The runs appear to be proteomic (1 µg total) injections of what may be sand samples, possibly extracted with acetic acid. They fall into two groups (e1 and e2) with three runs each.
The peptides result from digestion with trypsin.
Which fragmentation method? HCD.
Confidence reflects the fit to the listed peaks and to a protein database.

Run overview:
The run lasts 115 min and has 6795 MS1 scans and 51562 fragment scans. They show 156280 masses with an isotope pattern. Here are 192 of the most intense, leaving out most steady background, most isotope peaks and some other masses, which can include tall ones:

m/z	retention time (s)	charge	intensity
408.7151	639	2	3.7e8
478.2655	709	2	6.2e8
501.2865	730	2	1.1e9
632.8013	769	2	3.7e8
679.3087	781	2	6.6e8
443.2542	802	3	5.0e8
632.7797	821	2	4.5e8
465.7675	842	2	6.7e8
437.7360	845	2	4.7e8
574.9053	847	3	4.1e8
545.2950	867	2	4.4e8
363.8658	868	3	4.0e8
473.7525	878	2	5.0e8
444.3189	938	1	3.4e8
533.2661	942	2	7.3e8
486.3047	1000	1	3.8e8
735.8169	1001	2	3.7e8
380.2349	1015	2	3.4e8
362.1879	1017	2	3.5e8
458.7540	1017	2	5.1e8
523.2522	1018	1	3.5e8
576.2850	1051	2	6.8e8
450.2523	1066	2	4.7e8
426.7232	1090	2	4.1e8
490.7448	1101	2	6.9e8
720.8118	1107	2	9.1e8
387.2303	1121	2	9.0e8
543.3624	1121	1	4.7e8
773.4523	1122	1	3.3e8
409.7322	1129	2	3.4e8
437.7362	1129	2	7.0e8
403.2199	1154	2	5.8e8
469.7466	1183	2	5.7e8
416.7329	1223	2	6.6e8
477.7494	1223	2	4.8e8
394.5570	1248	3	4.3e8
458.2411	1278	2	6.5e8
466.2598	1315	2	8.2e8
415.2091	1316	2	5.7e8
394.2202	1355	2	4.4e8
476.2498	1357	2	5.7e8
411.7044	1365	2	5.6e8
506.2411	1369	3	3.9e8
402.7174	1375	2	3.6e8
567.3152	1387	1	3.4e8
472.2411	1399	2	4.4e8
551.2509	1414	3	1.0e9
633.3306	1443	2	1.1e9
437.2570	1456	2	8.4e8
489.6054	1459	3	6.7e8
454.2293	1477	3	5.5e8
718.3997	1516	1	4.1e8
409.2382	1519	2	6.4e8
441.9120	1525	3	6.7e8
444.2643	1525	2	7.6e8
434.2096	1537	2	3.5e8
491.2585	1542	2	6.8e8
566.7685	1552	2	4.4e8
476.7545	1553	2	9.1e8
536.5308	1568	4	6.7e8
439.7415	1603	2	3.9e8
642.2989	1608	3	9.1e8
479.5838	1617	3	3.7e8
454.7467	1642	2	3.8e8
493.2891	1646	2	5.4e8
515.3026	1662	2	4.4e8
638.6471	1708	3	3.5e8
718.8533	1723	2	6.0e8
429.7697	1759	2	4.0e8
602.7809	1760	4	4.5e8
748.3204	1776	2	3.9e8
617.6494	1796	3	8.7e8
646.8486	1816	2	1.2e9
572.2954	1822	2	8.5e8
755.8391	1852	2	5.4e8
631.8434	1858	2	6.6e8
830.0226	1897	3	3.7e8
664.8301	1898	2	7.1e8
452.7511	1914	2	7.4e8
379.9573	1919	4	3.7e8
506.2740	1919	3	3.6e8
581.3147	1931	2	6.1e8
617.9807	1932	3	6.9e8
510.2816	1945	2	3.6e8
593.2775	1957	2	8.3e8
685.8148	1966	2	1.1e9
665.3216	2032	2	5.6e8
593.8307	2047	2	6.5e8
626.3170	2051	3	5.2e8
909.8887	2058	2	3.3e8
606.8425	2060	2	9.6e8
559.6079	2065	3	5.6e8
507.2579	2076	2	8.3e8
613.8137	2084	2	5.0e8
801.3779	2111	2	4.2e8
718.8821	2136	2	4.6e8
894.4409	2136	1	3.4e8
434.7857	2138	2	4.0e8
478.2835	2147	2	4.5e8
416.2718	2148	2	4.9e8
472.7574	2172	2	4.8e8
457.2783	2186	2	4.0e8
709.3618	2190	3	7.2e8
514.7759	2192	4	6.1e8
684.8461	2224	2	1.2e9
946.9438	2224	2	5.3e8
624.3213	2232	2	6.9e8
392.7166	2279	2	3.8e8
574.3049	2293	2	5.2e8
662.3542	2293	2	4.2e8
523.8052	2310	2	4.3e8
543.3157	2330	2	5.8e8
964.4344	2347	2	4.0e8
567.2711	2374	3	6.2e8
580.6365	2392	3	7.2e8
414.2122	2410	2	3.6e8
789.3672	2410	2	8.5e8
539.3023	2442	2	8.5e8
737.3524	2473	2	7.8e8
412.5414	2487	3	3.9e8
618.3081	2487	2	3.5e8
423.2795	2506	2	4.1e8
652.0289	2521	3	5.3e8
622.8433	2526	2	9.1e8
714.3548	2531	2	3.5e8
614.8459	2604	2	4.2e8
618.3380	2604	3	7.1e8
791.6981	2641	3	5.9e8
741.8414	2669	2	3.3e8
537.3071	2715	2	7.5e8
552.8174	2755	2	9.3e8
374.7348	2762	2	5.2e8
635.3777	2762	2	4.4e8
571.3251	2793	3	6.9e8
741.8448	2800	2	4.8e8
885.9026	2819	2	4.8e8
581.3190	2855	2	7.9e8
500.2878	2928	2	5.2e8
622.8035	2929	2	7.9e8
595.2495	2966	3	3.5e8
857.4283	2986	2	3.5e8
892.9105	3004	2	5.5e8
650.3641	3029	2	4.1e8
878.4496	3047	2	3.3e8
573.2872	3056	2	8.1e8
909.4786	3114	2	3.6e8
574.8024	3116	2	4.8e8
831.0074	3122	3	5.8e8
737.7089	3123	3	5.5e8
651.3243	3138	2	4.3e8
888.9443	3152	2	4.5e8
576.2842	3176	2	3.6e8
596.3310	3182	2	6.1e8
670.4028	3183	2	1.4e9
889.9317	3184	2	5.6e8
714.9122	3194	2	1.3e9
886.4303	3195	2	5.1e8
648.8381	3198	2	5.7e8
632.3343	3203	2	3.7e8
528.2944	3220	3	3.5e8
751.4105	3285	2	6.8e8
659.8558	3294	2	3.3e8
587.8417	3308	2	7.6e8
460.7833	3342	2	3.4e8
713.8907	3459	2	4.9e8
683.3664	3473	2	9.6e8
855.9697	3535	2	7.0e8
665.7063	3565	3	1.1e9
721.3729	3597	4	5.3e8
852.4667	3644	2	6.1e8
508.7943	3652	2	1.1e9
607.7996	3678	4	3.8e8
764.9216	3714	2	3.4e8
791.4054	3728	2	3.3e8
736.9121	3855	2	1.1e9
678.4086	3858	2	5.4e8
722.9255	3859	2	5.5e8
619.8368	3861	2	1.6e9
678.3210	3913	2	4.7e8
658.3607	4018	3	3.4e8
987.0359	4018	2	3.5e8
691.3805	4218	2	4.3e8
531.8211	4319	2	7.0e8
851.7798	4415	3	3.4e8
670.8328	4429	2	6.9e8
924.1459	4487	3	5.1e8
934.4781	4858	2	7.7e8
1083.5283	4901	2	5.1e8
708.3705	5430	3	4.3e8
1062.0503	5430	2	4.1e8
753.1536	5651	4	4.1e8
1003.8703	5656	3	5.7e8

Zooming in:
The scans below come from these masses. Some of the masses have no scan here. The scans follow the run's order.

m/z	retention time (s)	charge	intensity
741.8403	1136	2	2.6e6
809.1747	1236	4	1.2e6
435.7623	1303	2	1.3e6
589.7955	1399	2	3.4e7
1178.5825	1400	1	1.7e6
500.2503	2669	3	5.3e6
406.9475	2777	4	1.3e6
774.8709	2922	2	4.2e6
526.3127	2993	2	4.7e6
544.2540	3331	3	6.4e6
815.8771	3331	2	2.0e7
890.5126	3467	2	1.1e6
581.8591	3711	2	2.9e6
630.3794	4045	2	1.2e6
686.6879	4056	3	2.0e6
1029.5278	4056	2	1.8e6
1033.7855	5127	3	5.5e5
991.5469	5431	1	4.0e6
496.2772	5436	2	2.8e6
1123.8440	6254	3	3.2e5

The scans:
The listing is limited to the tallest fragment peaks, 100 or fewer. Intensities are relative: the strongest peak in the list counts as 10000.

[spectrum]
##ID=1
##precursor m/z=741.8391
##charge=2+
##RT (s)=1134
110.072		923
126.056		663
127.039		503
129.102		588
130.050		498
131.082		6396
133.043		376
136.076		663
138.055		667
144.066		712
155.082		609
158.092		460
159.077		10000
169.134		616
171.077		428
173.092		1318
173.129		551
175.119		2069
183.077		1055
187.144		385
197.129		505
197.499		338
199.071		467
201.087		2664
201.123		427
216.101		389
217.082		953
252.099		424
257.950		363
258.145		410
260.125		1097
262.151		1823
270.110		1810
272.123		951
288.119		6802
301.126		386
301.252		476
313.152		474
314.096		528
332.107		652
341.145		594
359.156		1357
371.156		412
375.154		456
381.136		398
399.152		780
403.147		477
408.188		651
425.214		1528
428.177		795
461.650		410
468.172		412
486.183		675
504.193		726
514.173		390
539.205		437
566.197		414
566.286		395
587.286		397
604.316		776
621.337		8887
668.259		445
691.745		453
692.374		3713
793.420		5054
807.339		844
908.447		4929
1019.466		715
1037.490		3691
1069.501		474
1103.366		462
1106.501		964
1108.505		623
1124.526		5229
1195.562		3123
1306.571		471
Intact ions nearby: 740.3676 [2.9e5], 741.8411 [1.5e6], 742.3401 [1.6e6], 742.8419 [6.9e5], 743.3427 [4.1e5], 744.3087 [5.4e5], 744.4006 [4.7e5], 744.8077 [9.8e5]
Assignments:
175.119 → y1 +R
262.151 → y2 +S
425.214 → y3 +Y
621.337 → y5 +PV
692.374 → y6 +A
793.420 → y7 +T
908.447 → y8 +D
1037.490 → y9 +E
1124.526 → y10 +S
1195.562 → y11 +A
159.077 → b2 +SA
288.119 → b3 +E
359.156 → b4 +A
158.092 → y1-NH3
408.188 → y3-NH3
604.316 → y5-NH3
270.110 → b3-H2O
341.145 → b4-H2O
428.177 → b5-H2O
131.082 → a2
260.125 → a3
155.082 → TA-H2O internal
169.134 → PV-CO internal
173.092 → TA internal
183.077 → AE-H2O internal
197.129 → PV internal
199.071 → SE-H2O internal
201.087 → AE internal
217.082 → SE internal
272.123 → AEA internal
314.096 → SED-H2O internal
332.107 → SED internal
403.147 → ASED internal
136.076 → imm. Y
Proposed peptide: SAEASEDTAPVYSR
P(correct): 99%

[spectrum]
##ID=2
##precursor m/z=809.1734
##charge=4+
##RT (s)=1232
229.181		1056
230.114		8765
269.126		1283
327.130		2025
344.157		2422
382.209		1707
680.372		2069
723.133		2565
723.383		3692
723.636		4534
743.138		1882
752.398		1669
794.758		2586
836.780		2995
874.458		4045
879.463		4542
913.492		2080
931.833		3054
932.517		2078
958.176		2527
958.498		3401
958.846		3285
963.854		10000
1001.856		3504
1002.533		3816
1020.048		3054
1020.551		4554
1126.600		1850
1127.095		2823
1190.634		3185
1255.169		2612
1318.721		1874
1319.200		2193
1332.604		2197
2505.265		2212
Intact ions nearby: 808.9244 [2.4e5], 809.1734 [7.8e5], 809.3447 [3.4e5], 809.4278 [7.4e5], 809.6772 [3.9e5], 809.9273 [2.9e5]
Assignments:
1020.048 → y18 2+
680.372 → y18 3+
1127.095 → y20 2+ +N(deam)V
1255.169 → y22 2+ +QQ
1319.200 → y23 2+ +Q
931.833 → y25 3+ +GV
230.114 → b2 +TQ
344.157 → b3 +N
1190.634 → y11-NH3
723.383 → y13-H2O 2+
327.130 → b3-NH3
269.126 → NPG internal
382.209 → PGVQ internal
1020.551 → y18 2+ isotope
Proposed peptide: TQNPGVQQQN(deam)VPRPPQQQQQQRPAPTGPK
P(correct): 25%
Not ruled out: TQNPGVQQQNVPRPPQQQQQQRPAPTGPK selected as M+1 (confidence 20%); TQNPGVQQ(deam)QNVPRPPQQQQQQRPAPTGPK (confidence 10%); TQNPGVQQQNVPRPPQQ(deam)QQQQRPAPTGPK (confidence 5%)

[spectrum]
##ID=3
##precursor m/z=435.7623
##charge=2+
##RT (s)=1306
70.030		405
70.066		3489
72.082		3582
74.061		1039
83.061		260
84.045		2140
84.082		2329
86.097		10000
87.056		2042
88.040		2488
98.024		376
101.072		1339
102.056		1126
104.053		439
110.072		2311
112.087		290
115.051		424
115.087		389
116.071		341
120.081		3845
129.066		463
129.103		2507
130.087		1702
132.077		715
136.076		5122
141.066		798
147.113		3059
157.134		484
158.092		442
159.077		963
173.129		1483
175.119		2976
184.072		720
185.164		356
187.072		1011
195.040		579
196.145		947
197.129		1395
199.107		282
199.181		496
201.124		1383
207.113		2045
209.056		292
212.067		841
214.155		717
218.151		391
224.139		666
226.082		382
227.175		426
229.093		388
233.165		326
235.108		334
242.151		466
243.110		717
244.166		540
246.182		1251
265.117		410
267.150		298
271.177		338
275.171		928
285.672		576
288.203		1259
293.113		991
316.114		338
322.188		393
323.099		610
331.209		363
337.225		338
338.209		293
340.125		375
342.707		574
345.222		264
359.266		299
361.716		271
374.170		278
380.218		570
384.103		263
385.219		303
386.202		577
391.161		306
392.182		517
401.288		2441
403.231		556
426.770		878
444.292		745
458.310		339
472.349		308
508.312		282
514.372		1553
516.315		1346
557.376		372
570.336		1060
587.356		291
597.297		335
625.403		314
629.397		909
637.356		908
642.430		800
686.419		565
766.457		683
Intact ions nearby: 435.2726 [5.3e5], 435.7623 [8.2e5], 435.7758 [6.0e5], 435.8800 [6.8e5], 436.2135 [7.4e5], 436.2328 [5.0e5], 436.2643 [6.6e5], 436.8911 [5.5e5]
Assignments:
175.119 → y1 +R
288.203 → y2 +L
401.288 → y3 +L
514.372 → y4 +I
642.430 → y5 +Q
229.093 → b2 +NN
158.092 → y1-NH3
271.177 → y2-NH3
625.403 → y5-NH3
212.067 → b2-NH3
340.125 → b3-NH3
87.056 → a1
84.045 → imm. Q-NH3
86.097 → imm. L/I
101.072 → imm. Q
112.087 → imm. R-NH3
Proposed peptide: NNQILLR
P(correct): 95%

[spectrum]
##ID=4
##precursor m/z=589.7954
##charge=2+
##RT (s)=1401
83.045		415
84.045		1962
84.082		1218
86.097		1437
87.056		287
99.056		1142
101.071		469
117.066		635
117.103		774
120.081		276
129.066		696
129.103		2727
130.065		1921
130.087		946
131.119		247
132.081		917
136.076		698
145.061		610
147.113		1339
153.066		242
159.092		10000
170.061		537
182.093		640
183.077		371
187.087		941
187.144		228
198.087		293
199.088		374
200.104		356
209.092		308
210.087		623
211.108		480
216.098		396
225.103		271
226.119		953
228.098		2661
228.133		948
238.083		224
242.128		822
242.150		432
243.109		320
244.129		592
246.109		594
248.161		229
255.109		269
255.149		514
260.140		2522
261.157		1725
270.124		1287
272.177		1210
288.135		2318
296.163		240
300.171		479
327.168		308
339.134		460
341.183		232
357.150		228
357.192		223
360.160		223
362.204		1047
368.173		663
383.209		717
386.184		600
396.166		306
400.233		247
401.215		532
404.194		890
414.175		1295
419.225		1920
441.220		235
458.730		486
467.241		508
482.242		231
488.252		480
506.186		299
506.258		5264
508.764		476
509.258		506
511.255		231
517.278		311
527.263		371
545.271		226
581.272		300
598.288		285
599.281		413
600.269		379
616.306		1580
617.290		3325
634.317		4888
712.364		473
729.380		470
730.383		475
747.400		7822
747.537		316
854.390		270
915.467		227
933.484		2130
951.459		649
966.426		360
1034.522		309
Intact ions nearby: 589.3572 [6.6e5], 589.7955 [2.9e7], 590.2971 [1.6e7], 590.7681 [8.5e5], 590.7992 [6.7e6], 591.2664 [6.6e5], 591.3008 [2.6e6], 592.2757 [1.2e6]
Assignments:
147.113 → y1 +K
261.157 → y2 +N
362.204 → y3 +T
419.225 → y4 +G
506.258 → y5 +S
634.317 → y6 +Q
747.400 → y7 +L
933.484 → y8 +W
467.241 → y8 2+
1034.522 → y9 +T
145.061 → b2 +GS
246.109 → b3 +T
545.271 → b5 +WL
129.103 → y1-H2O
130.087 → y1-NH3
244.129 → y2-NH3
401.215 → y4-H2O
488.252 → y5-H2O
616.306 → y6-H2O
617.290 → y6-NH3
915.467 → y8-H2O
458.730 → y8-NH3 2+
508.764 → y9-H2O 2+
509.258 → y9-NH3 2+
228.098 → b3-H2O
414.175 → b4-H2O
527.263 → b5-H2O
117.066 → a2
517.278 → a5
198.087 → QS-H2O internal
216.098 → QS internal
242.150 → LQ internal
260.140 → TW-CO internal
270.124 → TW-H2O internal
272.177 → WL-CO internal
288.135 → TW internal
300.171 → WL internal
84.045 → imm. Q-NH3
84.082 → imm. K-NH3
86.097 → imm. L/I
87.056 → imm. N
101.071 → imm. Q
159.092 → imm. W
Proposed peptide: GSTWLQSGTNK
P(correct): 99%

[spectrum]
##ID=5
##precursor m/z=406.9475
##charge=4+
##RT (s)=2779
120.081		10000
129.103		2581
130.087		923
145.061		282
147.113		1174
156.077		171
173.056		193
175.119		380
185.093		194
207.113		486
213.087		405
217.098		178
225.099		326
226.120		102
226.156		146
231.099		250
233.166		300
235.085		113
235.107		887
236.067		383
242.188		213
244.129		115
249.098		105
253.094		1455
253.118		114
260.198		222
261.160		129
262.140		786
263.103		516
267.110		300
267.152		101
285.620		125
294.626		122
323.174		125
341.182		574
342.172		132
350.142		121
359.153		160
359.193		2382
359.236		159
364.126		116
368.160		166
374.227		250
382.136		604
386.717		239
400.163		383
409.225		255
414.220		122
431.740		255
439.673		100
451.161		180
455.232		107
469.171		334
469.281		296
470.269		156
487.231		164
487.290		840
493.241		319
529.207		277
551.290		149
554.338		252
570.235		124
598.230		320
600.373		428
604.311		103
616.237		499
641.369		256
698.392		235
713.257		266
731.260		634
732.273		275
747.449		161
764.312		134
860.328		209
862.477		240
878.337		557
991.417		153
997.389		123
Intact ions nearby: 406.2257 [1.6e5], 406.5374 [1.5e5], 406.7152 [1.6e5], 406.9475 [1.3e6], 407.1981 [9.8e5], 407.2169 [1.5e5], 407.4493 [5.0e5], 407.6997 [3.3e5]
Assignments:
147.113 → y1 +K
262.140 → y2 +D
359.193 → y3 +P
487.290 → y4 +K
600.373 → y5 +L
747.449 → y6 +F
374.227 → y6 2+
862.477 → y7 +D
431.740 → y7 2+
493.241 → y12 3+
263.103 → b2 +FD
400.163 → b3 +H
529.207 → b4 +E
616.237 → b5 +S
878.337 → b7 +FD
439.673 → b7 2+
129.103 → y1-H2O
130.087 → y1-NH3
244.129 → y2-H2O
341.182 → y3-H2O
342.172 → y3-NH3
469.281 → y4-H2O
470.269 → y4-NH3
604.311 → y10-H2O 2+
598.230 → b5-H2O
860.328 → b7-H2O
235.107 → a2
185.093 → PD-CO internal
213.087 → PD internal
225.099 → DH-CO internal
226.156 → KP internal
233.166 → FL-CO internal
242.188 → LK internal
249.098 → HE-H2O internal
253.094 → DH internal
261.160 → FL internal
267.110 → HE internal
364.126 → DHE-H2O internal
382.136 → DHE internal
469.171 → DHES internal
120.081 → imm. F
Proposed peptide: FDHESFDFLKPDK
P(correct): 99%

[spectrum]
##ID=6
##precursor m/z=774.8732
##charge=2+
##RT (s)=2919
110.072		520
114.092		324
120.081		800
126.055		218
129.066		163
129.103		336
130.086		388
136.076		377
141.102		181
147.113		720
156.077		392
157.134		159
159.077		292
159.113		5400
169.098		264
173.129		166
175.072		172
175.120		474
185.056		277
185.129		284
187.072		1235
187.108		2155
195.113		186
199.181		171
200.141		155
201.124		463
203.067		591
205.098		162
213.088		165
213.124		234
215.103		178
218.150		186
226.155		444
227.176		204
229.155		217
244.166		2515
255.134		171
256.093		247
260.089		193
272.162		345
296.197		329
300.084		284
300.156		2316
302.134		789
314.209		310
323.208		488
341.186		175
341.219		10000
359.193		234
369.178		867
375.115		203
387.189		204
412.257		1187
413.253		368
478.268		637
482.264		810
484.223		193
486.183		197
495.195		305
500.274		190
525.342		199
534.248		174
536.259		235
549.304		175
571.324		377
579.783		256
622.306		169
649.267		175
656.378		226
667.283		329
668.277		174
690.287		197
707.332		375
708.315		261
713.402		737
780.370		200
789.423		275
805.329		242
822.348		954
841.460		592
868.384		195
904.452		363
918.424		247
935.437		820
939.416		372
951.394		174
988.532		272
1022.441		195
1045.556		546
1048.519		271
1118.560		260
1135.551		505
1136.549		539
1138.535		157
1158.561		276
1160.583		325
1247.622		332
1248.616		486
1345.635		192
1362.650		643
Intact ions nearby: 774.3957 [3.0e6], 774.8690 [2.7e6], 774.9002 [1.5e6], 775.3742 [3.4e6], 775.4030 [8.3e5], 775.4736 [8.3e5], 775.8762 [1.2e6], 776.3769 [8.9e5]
Assignments:
147.113 → y1 +K
244.166 → y2 +P
341.219 → y3 +P
412.257 → y4 +A
525.342 → y5 +L
656.378 → y6 +M
713.402 → y7 +G
841.460 → y8 +Q
988.532 → y9 +F
1045.556 → y10 +G
1160.583 → y11 +D
1247.622 → y12 +S
1362.650 → y13 +D
187.108 → b2 +SV
302.134 → b3 +D
129.103 → y1-H2O
130.086 → y1-NH3
226.155 → y2-H2O
323.208 → y3-H2O
169.098 → b2-H2O
486.183 → b5-H2O
159.113 → a2
157.134 → LA-CO internal
175.072 → DS-CO internal
185.056 → DS-H2O internal
185.129 → LA internal
195.113 → PP internal
203.067 → DS internal
205.098 → GF internal
215.103 → VD internal
260.089 → SDG internal
375.115 → DSDG internal
120.081 → imm. F
1248.616 → y12 isotope
Proposed peptide: SVDSDGFQGMLAPPK
P(correct): 99%

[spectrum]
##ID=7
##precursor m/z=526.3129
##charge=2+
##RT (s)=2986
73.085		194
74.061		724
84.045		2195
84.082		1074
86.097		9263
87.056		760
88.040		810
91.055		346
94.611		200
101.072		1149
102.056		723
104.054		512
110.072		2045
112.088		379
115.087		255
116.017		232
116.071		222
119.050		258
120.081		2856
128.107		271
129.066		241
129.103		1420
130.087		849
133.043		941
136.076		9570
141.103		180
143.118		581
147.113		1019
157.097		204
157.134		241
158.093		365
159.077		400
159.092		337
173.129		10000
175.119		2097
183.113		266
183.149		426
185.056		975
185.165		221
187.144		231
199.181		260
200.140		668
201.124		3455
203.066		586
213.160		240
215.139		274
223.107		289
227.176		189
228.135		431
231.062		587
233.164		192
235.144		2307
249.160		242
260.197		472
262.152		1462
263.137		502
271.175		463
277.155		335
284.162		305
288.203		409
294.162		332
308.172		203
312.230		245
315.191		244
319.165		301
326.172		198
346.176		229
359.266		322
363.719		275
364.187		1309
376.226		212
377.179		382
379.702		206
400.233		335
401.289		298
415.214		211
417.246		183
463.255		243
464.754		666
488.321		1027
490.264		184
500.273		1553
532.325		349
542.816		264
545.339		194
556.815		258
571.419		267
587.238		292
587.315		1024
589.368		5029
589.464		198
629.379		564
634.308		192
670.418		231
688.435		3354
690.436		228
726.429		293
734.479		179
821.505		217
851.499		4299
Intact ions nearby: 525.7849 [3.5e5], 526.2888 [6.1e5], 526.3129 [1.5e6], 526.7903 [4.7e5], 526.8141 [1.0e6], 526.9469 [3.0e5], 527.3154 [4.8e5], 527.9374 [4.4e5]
Assignments:
175.119 → y1 +R
288.203 → y2 +I
401.289 → y3 +L
488.321 → y4 +S
589.368 → y5 +T
688.435 → y6 +V
851.499 → y7 +Y
201.124 → b2 +SL
364.187 → b3 +Y
463.255 → b4 +V
158.093 → y1-NH3
271.175 → y2-NH3
417.246 → y7-H2O 2+
183.113 → b2-H2O
346.176 → b3-H2O
173.129 → a2
199.181 → LI-CO internal
227.176 → LI internal
249.160 → LY-CO internal
277.155 → LY internal
376.226 → LYV internal
74.061 → imm. T
86.097 → imm. L/I
112.088 → imm. R-NH3
136.076 → imm. Y
Proposed peptide: SLYVTSLIR
P(correct): 99%

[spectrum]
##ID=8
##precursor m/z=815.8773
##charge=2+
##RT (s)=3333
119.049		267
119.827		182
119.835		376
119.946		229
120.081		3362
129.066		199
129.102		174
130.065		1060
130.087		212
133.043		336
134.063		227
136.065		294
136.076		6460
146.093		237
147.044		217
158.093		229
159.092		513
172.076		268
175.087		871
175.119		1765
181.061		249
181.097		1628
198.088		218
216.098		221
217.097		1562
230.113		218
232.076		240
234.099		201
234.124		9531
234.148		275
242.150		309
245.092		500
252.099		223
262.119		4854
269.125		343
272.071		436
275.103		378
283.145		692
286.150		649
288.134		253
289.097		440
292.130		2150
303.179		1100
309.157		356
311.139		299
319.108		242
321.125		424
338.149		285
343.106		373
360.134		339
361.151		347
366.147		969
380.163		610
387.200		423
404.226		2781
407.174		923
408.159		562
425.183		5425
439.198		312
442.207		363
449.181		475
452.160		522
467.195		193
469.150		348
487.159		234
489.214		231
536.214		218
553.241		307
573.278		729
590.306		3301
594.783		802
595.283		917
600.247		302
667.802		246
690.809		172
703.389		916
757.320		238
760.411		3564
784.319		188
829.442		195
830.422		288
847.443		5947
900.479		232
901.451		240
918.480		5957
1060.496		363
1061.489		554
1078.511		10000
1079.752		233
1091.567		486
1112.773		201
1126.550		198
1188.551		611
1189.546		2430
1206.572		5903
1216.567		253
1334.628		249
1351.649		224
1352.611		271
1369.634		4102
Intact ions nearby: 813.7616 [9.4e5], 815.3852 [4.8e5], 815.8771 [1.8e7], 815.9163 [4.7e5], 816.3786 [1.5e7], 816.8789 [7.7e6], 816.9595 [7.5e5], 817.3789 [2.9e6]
Assignments:
175.119 → y1 +R
303.179 → y2 +Q
404.226 → y3 +T
590.306 → y4 +W
703.389 → y5 +L
760.411 → y6 +G
847.443 → y7 +S
918.480 → y8 +A
1078.511 → y9 +C(cam)
1206.572 → y10 +Q
1369.634 → y11 +Y
262.119 → b2 +NF
425.183 → b3 +Y
553.241 → b4 +Q
158.093 → y1-NH3
286.150 → y2-NH3
387.200 → y3-NH3
573.278 → y4-NH3
830.422 → y7-NH3
901.451 → y8-NH3
1060.496 → y9-H2O
1061.489 → y9-NH3
1188.551 → y10-H2O
1189.546 → y10-NH3
594.783 → y10-H2O 2+
1352.611 → y11-NH3
245.092 → b2-NH3
407.174 → b3-H2O
408.159 → b3-NH3
536.214 → b4-NH3
234.124 → a2
198.088 → ASG-H2O internal
216.098 → ASG internal
230.113 → TQ internal
232.076 → C(cam)A internal
283.145 → FY-CO internal
288.134 → WT internal
289.097 → QC(cam) internal
292.130 → YQ internal
311.139 → FY internal
319.108 → C(cam)AS internal
360.134 → QC(cam)A internal
439.198 → FYQ internal
452.160 → YQC(cam) internal
120.081 → imm. F
133.043 → imm. C(cam)
136.076 → imm. Y
159.092 → imm. W
595.283 → y10-H2O 2+ isotope
Proposed peptide: NFYQC(cam)ASGLWTQR
P(correct): 99%

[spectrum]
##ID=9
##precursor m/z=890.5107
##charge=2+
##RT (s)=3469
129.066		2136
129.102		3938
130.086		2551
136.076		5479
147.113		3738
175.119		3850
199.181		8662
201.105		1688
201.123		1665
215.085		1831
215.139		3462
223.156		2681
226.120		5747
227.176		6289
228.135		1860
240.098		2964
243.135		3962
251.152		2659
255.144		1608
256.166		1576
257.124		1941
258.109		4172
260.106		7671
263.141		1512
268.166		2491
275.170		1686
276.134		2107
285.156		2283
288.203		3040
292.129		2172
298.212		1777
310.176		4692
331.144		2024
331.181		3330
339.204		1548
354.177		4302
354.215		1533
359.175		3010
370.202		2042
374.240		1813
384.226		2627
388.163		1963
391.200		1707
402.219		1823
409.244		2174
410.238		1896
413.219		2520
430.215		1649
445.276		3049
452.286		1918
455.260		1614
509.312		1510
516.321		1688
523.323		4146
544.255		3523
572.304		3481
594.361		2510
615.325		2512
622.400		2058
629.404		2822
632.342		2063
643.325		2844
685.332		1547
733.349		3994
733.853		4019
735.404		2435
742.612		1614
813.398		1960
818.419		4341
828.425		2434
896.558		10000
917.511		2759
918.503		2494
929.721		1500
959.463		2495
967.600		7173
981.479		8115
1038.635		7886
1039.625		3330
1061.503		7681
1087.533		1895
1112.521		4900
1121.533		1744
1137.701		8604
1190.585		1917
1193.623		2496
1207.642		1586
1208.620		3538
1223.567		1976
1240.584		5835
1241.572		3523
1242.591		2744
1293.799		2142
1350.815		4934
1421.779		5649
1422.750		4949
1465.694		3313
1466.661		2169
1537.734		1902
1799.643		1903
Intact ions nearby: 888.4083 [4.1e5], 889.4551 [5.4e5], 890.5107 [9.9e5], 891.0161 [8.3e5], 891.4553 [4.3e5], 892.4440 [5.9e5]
Assignments:
147.113 → y1 +K
275.170 → y3 +GA
374.240 → y4 +V
445.276 → y5 +A
516.321 → y6 +A
629.404 → y7 +L
896.558 → y10 +PVA
967.600 → y11 +A
1038.635 → y12 +A
1137.701 → y13 +V
1293.799 → y15 +GV
1350.815 → y16 +G
129.066 → b2 +AG
260.106 → b3 +M
359.175 → b4 +V
430.215 → b5 +A
544.255 → b7 +GG
643.325 → b8 +V
129.102 → y1-H2O
130.086 → y1-NH3
201.123 → y2-NH3
331.181 → a4
402.219 → a5
615.325 → a8
228.135 → VAG internal
256.166 → GVV internal
268.166 → APV internal
285.156 → VAGG internal
339.204 → VAAP internal
452.286 → PVALA internal
523.323 → PVALAA internal
Proposed peptide: AGMVAGGVVAAPVALAAVGAK
P(correct): 99%

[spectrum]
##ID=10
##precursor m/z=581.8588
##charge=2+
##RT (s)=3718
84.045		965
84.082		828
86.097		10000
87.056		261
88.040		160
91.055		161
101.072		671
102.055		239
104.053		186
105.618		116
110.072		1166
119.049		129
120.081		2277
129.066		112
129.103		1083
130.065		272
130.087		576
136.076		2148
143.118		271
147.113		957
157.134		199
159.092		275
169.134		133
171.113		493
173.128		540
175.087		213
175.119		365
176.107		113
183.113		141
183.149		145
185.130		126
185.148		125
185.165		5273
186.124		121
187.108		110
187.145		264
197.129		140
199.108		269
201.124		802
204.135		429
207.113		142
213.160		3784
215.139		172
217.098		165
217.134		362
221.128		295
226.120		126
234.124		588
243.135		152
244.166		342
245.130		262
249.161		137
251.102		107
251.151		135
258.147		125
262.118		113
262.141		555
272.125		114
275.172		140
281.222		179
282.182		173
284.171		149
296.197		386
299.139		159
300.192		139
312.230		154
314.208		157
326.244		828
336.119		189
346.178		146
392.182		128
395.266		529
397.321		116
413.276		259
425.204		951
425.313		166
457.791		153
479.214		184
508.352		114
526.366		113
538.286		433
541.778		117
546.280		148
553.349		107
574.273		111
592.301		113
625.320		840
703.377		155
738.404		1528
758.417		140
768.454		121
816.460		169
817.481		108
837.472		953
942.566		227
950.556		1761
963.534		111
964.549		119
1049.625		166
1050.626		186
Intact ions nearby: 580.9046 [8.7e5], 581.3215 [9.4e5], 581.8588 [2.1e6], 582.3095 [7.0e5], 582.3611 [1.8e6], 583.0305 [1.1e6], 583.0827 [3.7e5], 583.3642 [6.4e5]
Assignments:
147.113 → y1 +K
262.141 → y2 +D
425.204 → y3 +Y
538.286 → y4 +L
625.320 → y5 +S
738.404 → y6 +L
837.472 → y7 +V
950.556 → y8 +L
1049.625 → y9 +V
213.160 → b2 +IV
326.244 → b3 +L
425.313 → b4 +V
129.103 → y1-H2O
130.087 → y1-NH3
185.165 → a2
397.321 → a4
173.128 → LS-CO internal
183.113 → LS-H2O internal
201.124 → LS internal
282.182 → VLS-H2O internal
296.197 → LSL-H2O internal
300.192 → VLS internal
312.230 → VLV internal
314.208 → LSL internal
392.182 → LYD internal
413.276 → LVLS internal
479.214 → SLYD internal
84.082 → imm. K-NH3
86.097 → imm. L/I
88.040 → imm. D
136.076 → imm. Y
1050.626 → y9 isotope
Proposed peptide: IVLVLSLYDK
P(correct): 99%

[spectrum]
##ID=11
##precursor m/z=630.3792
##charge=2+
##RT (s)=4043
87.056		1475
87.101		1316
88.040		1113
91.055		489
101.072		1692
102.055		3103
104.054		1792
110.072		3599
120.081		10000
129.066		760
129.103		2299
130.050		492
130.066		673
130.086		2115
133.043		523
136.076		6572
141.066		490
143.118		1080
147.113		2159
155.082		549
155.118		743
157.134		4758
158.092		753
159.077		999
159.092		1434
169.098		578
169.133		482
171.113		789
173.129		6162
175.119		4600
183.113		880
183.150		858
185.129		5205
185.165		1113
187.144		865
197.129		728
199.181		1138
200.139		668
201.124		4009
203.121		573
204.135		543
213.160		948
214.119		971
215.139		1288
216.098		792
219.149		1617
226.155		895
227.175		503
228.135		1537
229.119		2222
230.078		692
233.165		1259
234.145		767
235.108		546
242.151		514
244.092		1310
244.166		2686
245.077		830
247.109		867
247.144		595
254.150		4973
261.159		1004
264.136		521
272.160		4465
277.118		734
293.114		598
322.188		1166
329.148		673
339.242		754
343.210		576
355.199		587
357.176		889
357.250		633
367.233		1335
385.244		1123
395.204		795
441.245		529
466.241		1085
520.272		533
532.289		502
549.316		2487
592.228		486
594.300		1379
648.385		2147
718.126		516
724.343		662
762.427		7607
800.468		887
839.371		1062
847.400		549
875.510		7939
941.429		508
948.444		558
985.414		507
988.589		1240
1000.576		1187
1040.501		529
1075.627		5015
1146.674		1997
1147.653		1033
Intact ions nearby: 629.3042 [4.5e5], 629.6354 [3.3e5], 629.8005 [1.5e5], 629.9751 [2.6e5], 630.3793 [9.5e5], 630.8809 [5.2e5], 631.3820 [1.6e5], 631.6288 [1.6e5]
Assignments:
175.119 → y1 +R
322.188 → y2 +F
549.316 → y4 +NI
648.385 → y5 +V
762.427 → y6 +N
875.510 → y7 +L
988.589 → y8 +I
1075.627 → y9 +S
1146.674 → y10 +A
185.129 → b2 +IA
272.160 → b3 +S
385.244 → b4 +I
158.092 → y1-NH3
532.289 → y4-NH3
254.150 → b3-H2O
367.233 → b4-H2O
157.134 → a2
244.166 → a3
357.250 → a4
141.066 → AS-H2O internal
159.077 → AS internal
173.129 → SI-CO internal
183.113 → SI-H2O internal
199.181 → IL-CO internal
200.139 → LN-CO internal
201.124 → SI internal
214.119 → NV internal
227.175 → IL internal
228.135 → LN internal
233.165 → IF-CO internal
261.159 → IF internal
441.245 → LNVN internal
87.056 → imm. N
120.081 → imm. F
Proposed peptide: IASILNVNIFR
P(correct): 75%
Not ruled out: IASILNVNLFR (confidence 20%)
The sequence fits with Ile and with Leu.

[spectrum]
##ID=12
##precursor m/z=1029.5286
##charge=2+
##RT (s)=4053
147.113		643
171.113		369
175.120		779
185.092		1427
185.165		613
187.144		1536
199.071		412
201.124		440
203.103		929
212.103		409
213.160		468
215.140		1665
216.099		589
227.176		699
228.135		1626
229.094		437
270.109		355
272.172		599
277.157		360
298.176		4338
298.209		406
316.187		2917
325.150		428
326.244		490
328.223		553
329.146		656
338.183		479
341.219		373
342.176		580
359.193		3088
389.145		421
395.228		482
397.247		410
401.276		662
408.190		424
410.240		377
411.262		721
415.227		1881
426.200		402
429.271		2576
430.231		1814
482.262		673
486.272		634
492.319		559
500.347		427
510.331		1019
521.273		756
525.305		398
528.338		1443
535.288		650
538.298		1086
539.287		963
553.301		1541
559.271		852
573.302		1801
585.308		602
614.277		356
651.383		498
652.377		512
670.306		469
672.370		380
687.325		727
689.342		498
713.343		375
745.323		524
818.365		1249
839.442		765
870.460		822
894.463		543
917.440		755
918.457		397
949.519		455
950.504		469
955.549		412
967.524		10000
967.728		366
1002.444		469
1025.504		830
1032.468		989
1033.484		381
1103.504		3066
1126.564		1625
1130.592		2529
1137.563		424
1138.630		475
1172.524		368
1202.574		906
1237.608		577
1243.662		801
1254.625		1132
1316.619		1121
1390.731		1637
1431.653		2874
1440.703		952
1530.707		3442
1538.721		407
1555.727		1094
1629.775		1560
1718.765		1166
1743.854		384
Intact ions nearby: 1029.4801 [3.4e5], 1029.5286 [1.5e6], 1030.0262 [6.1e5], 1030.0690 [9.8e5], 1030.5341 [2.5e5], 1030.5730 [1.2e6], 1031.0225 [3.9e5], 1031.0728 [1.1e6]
Assignments:
147.113 → y1 +K
359.193 → y3 +PD
430.231 → y4 +A
559.271 → y5 +E
687.325 → y6 +Q
818.365 → y7 +M
917.440 → y8 +V
1032.468 → y9 +D
1103.504 → y10 +A
1202.574 → y11 +V
1316.619 → y12 +N
1431.653 → y13 +D
1530.707 → y14 +V
1629.775 → y15 +V
203.103 → b2 +TT
316.187 → b3 +L
429.271 → b4 +L
528.338 → b5 +V
955.549 → b9
670.306 → y6-NH3
185.092 → b2-H2O
298.176 → b3-H2O
411.262 → b4-H2O
510.331 → b5-H2O
401.276 → a4
500.347 → a5
326.244 → LLV internal
329.146 → VDN internal
426.200 → QEAP internal
Proposed peptide: TTLLVVDNVADVMQEAPDK
P(correct): 99%
Looks chimeric with: TILNGGIFLYPPTVSAPNGK [z=2] - b2 215.140, b3 328.223, y6 573.302, y7 672.370, y10 967.524, y11 1130.592, y12 1243.662, y13 1390.731

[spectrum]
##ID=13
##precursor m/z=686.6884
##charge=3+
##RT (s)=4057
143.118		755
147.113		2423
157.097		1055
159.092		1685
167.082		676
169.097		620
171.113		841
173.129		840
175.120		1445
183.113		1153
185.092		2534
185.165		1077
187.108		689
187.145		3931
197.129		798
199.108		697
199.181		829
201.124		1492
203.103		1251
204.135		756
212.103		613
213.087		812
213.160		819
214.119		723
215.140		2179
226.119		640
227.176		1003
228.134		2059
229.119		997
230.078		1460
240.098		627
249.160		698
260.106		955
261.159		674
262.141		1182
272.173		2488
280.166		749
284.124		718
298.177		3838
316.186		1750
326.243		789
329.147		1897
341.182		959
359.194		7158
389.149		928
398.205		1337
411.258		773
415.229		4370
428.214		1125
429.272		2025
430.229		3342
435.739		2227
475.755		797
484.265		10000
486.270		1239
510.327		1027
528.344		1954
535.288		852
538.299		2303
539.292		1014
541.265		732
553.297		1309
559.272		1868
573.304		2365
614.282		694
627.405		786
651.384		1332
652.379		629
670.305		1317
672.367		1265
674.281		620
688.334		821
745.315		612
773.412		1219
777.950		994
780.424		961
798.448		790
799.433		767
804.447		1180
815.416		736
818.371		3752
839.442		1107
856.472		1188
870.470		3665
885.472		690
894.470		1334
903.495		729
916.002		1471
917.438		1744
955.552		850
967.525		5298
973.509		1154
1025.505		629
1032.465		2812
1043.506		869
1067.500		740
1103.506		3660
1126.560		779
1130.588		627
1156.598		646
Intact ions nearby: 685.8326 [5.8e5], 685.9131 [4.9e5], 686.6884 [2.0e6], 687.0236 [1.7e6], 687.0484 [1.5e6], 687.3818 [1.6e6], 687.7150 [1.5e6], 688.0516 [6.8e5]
Same neutral mass as scan 12, in a different charge state and at about the same time. Shared peaks include scan 12's y1, y3, y4, y5, y7, y8, y9 and y10.
Assignments:
147.113 → y1 +K
262.141 → y2 +D
359.194 → y3 +P
430.229 → y4 +A
559.272 → y5 +E
818.371 → y7 +MQ
917.438 → y8 +V
1032.465 → y9 +D
1103.506 → y10 +A
203.103 → b2 +TT
316.186 → b3 +L
429.272 → b4 +L
528.344 → b5 +V
627.405 → b6 +V
856.472 → b8 +DN
955.552 → b9 +V
341.182 → y3-H2O
541.265 → y5-H2O
670.305 → y6-NH3
185.092 → b2-H2O
298.177 → b3-H2O
411.258 → b4-H2O
510.327 → b5-H2O
839.442 → b8-NH3
284.124 → APD internal
326.243 → LLV internal
329.147 → VDN internal
389.149 → MQE internal
428.214 → VVDN internal
Proposed peptide: TTLLVVDNVADVMQEAPDK
P(correct): 99%
Looks chimeric with: TILNGGIFLYPPTVSAPNGK [z=3] - y2 204.135, b2 215.140, y4 415.229, y5 486.270, y7 672.367, y8 773.412, y9 870.470, y10 967.525, y11 1130.588

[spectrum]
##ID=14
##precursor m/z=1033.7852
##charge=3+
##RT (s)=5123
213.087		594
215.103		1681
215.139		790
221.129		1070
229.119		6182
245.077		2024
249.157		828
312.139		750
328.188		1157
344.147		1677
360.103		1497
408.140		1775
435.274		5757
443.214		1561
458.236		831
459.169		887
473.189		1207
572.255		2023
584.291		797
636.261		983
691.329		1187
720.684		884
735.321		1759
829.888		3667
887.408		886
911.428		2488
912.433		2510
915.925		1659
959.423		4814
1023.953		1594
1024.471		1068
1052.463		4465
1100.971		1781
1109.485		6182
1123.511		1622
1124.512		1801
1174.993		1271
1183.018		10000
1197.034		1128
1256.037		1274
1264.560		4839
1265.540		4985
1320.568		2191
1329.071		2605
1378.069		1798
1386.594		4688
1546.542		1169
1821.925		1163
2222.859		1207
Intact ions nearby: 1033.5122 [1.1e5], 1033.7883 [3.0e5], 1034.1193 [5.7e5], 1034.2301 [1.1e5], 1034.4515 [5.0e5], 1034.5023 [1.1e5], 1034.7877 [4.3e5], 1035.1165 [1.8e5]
Assignments:
435.274 → y3 +LFR
911.428 → y7
1123.511 → y9 +PD
829.888 → y13 2+
887.408 → y14 2+ +D
915.925 → y15 2+ +G
959.423 → y16 2+ +S
1023.953 → y17 2+ +E
1052.463 → y18 2+ +G
1109.485 → y19 2+ +N
1183.018 → y20 2+ +F
1264.560 → y21 2+ +Y
1329.071 → y22 2+ +E
1386.594 → y23 2+ +D
229.119 → b2 +DL
328.188 → b3 +V
443.214 → b4 +D
572.255 → b5 +E
735.321 → b6 +Y
1100.971 → y19-NH3 2+
1256.037 → y21-NH3 2+
1320.568 → y22-NH3 2+
1378.069 → y23-NH3 2+
213.087 → PD internal
215.103 → VD internal
245.077 → DE internal
344.147 → VDE internal
408.140 → DEY internal
912.433 → y7 isotope
1124.512 → y9 isotope
Proposed peptide: DLVDEYFNGESGDMFTRPDETMDLFR
P(correct): 99%

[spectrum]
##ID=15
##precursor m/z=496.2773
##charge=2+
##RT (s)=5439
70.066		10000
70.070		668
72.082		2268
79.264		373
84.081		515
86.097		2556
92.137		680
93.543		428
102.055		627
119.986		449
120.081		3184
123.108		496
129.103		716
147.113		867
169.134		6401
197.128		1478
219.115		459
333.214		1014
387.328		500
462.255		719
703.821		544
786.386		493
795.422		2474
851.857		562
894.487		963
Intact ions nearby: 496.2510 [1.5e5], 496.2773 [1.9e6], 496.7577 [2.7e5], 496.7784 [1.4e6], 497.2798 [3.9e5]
Assignments:
147.113 → y1 +K
333.214 → y3 +SV
462.255 → y4 +E
795.422 → y7 +SFV
894.487 → y8 +V
197.128 → b2 +PV
129.103 → y1-H2O
169.134 → a2
70.066 → imm. P
72.082 → imm. V
84.081 → imm. K-NH3
102.055 → imm. E
120.081 → imm. F
Proposed peptide: PVSFVESVK
P(correct): 99%

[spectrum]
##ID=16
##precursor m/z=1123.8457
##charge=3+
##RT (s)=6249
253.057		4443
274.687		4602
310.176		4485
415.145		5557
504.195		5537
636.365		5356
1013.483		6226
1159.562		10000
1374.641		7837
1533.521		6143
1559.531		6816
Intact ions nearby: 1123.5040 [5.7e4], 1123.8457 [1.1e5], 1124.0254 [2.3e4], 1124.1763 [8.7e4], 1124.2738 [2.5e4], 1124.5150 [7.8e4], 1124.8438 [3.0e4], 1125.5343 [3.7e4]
Assignments:
310.176 → y2 +YK
1374.641 → y11
504.195 → b5
415.145 → b4-H2O
Proposed peptide: DSTEAVQYDIEQLMEELTDSNENLQYYK selected as M+1
P(correct): 55%

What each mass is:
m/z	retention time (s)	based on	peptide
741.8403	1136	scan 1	SAEASEDTAPVYSR
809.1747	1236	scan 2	TQNPGVQQQN(deam)VPRPPQQQQQQRPAPTGPK (only a guess)
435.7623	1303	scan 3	NNQILLR
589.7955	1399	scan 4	GSTWLQSGTNK
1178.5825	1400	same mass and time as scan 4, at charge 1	GSTWLQSGTNK
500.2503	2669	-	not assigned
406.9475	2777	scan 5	FDHESFDFLKPDK
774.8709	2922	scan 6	SVDSDGFQGMLAPPK
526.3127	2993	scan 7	SLYVTSLIR
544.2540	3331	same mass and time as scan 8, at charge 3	NFYQC(cam)ASGLWTQR
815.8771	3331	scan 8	NFYQC(cam)ASGLWTQR
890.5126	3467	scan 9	AGMVAGGVVAAPVALAAVGAK
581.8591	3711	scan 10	IVLVLSLYDK
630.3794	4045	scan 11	IASILNVNIFR (I or L uncertain)
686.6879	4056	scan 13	TTLLVVDNVADVMQEAPDK
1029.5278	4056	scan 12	TTLLVVDNVADVMQEAPDK
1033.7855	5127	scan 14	DLVDEYFNGESGDMFTRPDETMDLFR
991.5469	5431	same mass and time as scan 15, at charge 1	PVSFVESVK
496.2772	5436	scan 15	PVSFVESVK
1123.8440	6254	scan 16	DSTEAVQYDIEQLMEELTDSNENLQYYK selected as M+1 (uncertain)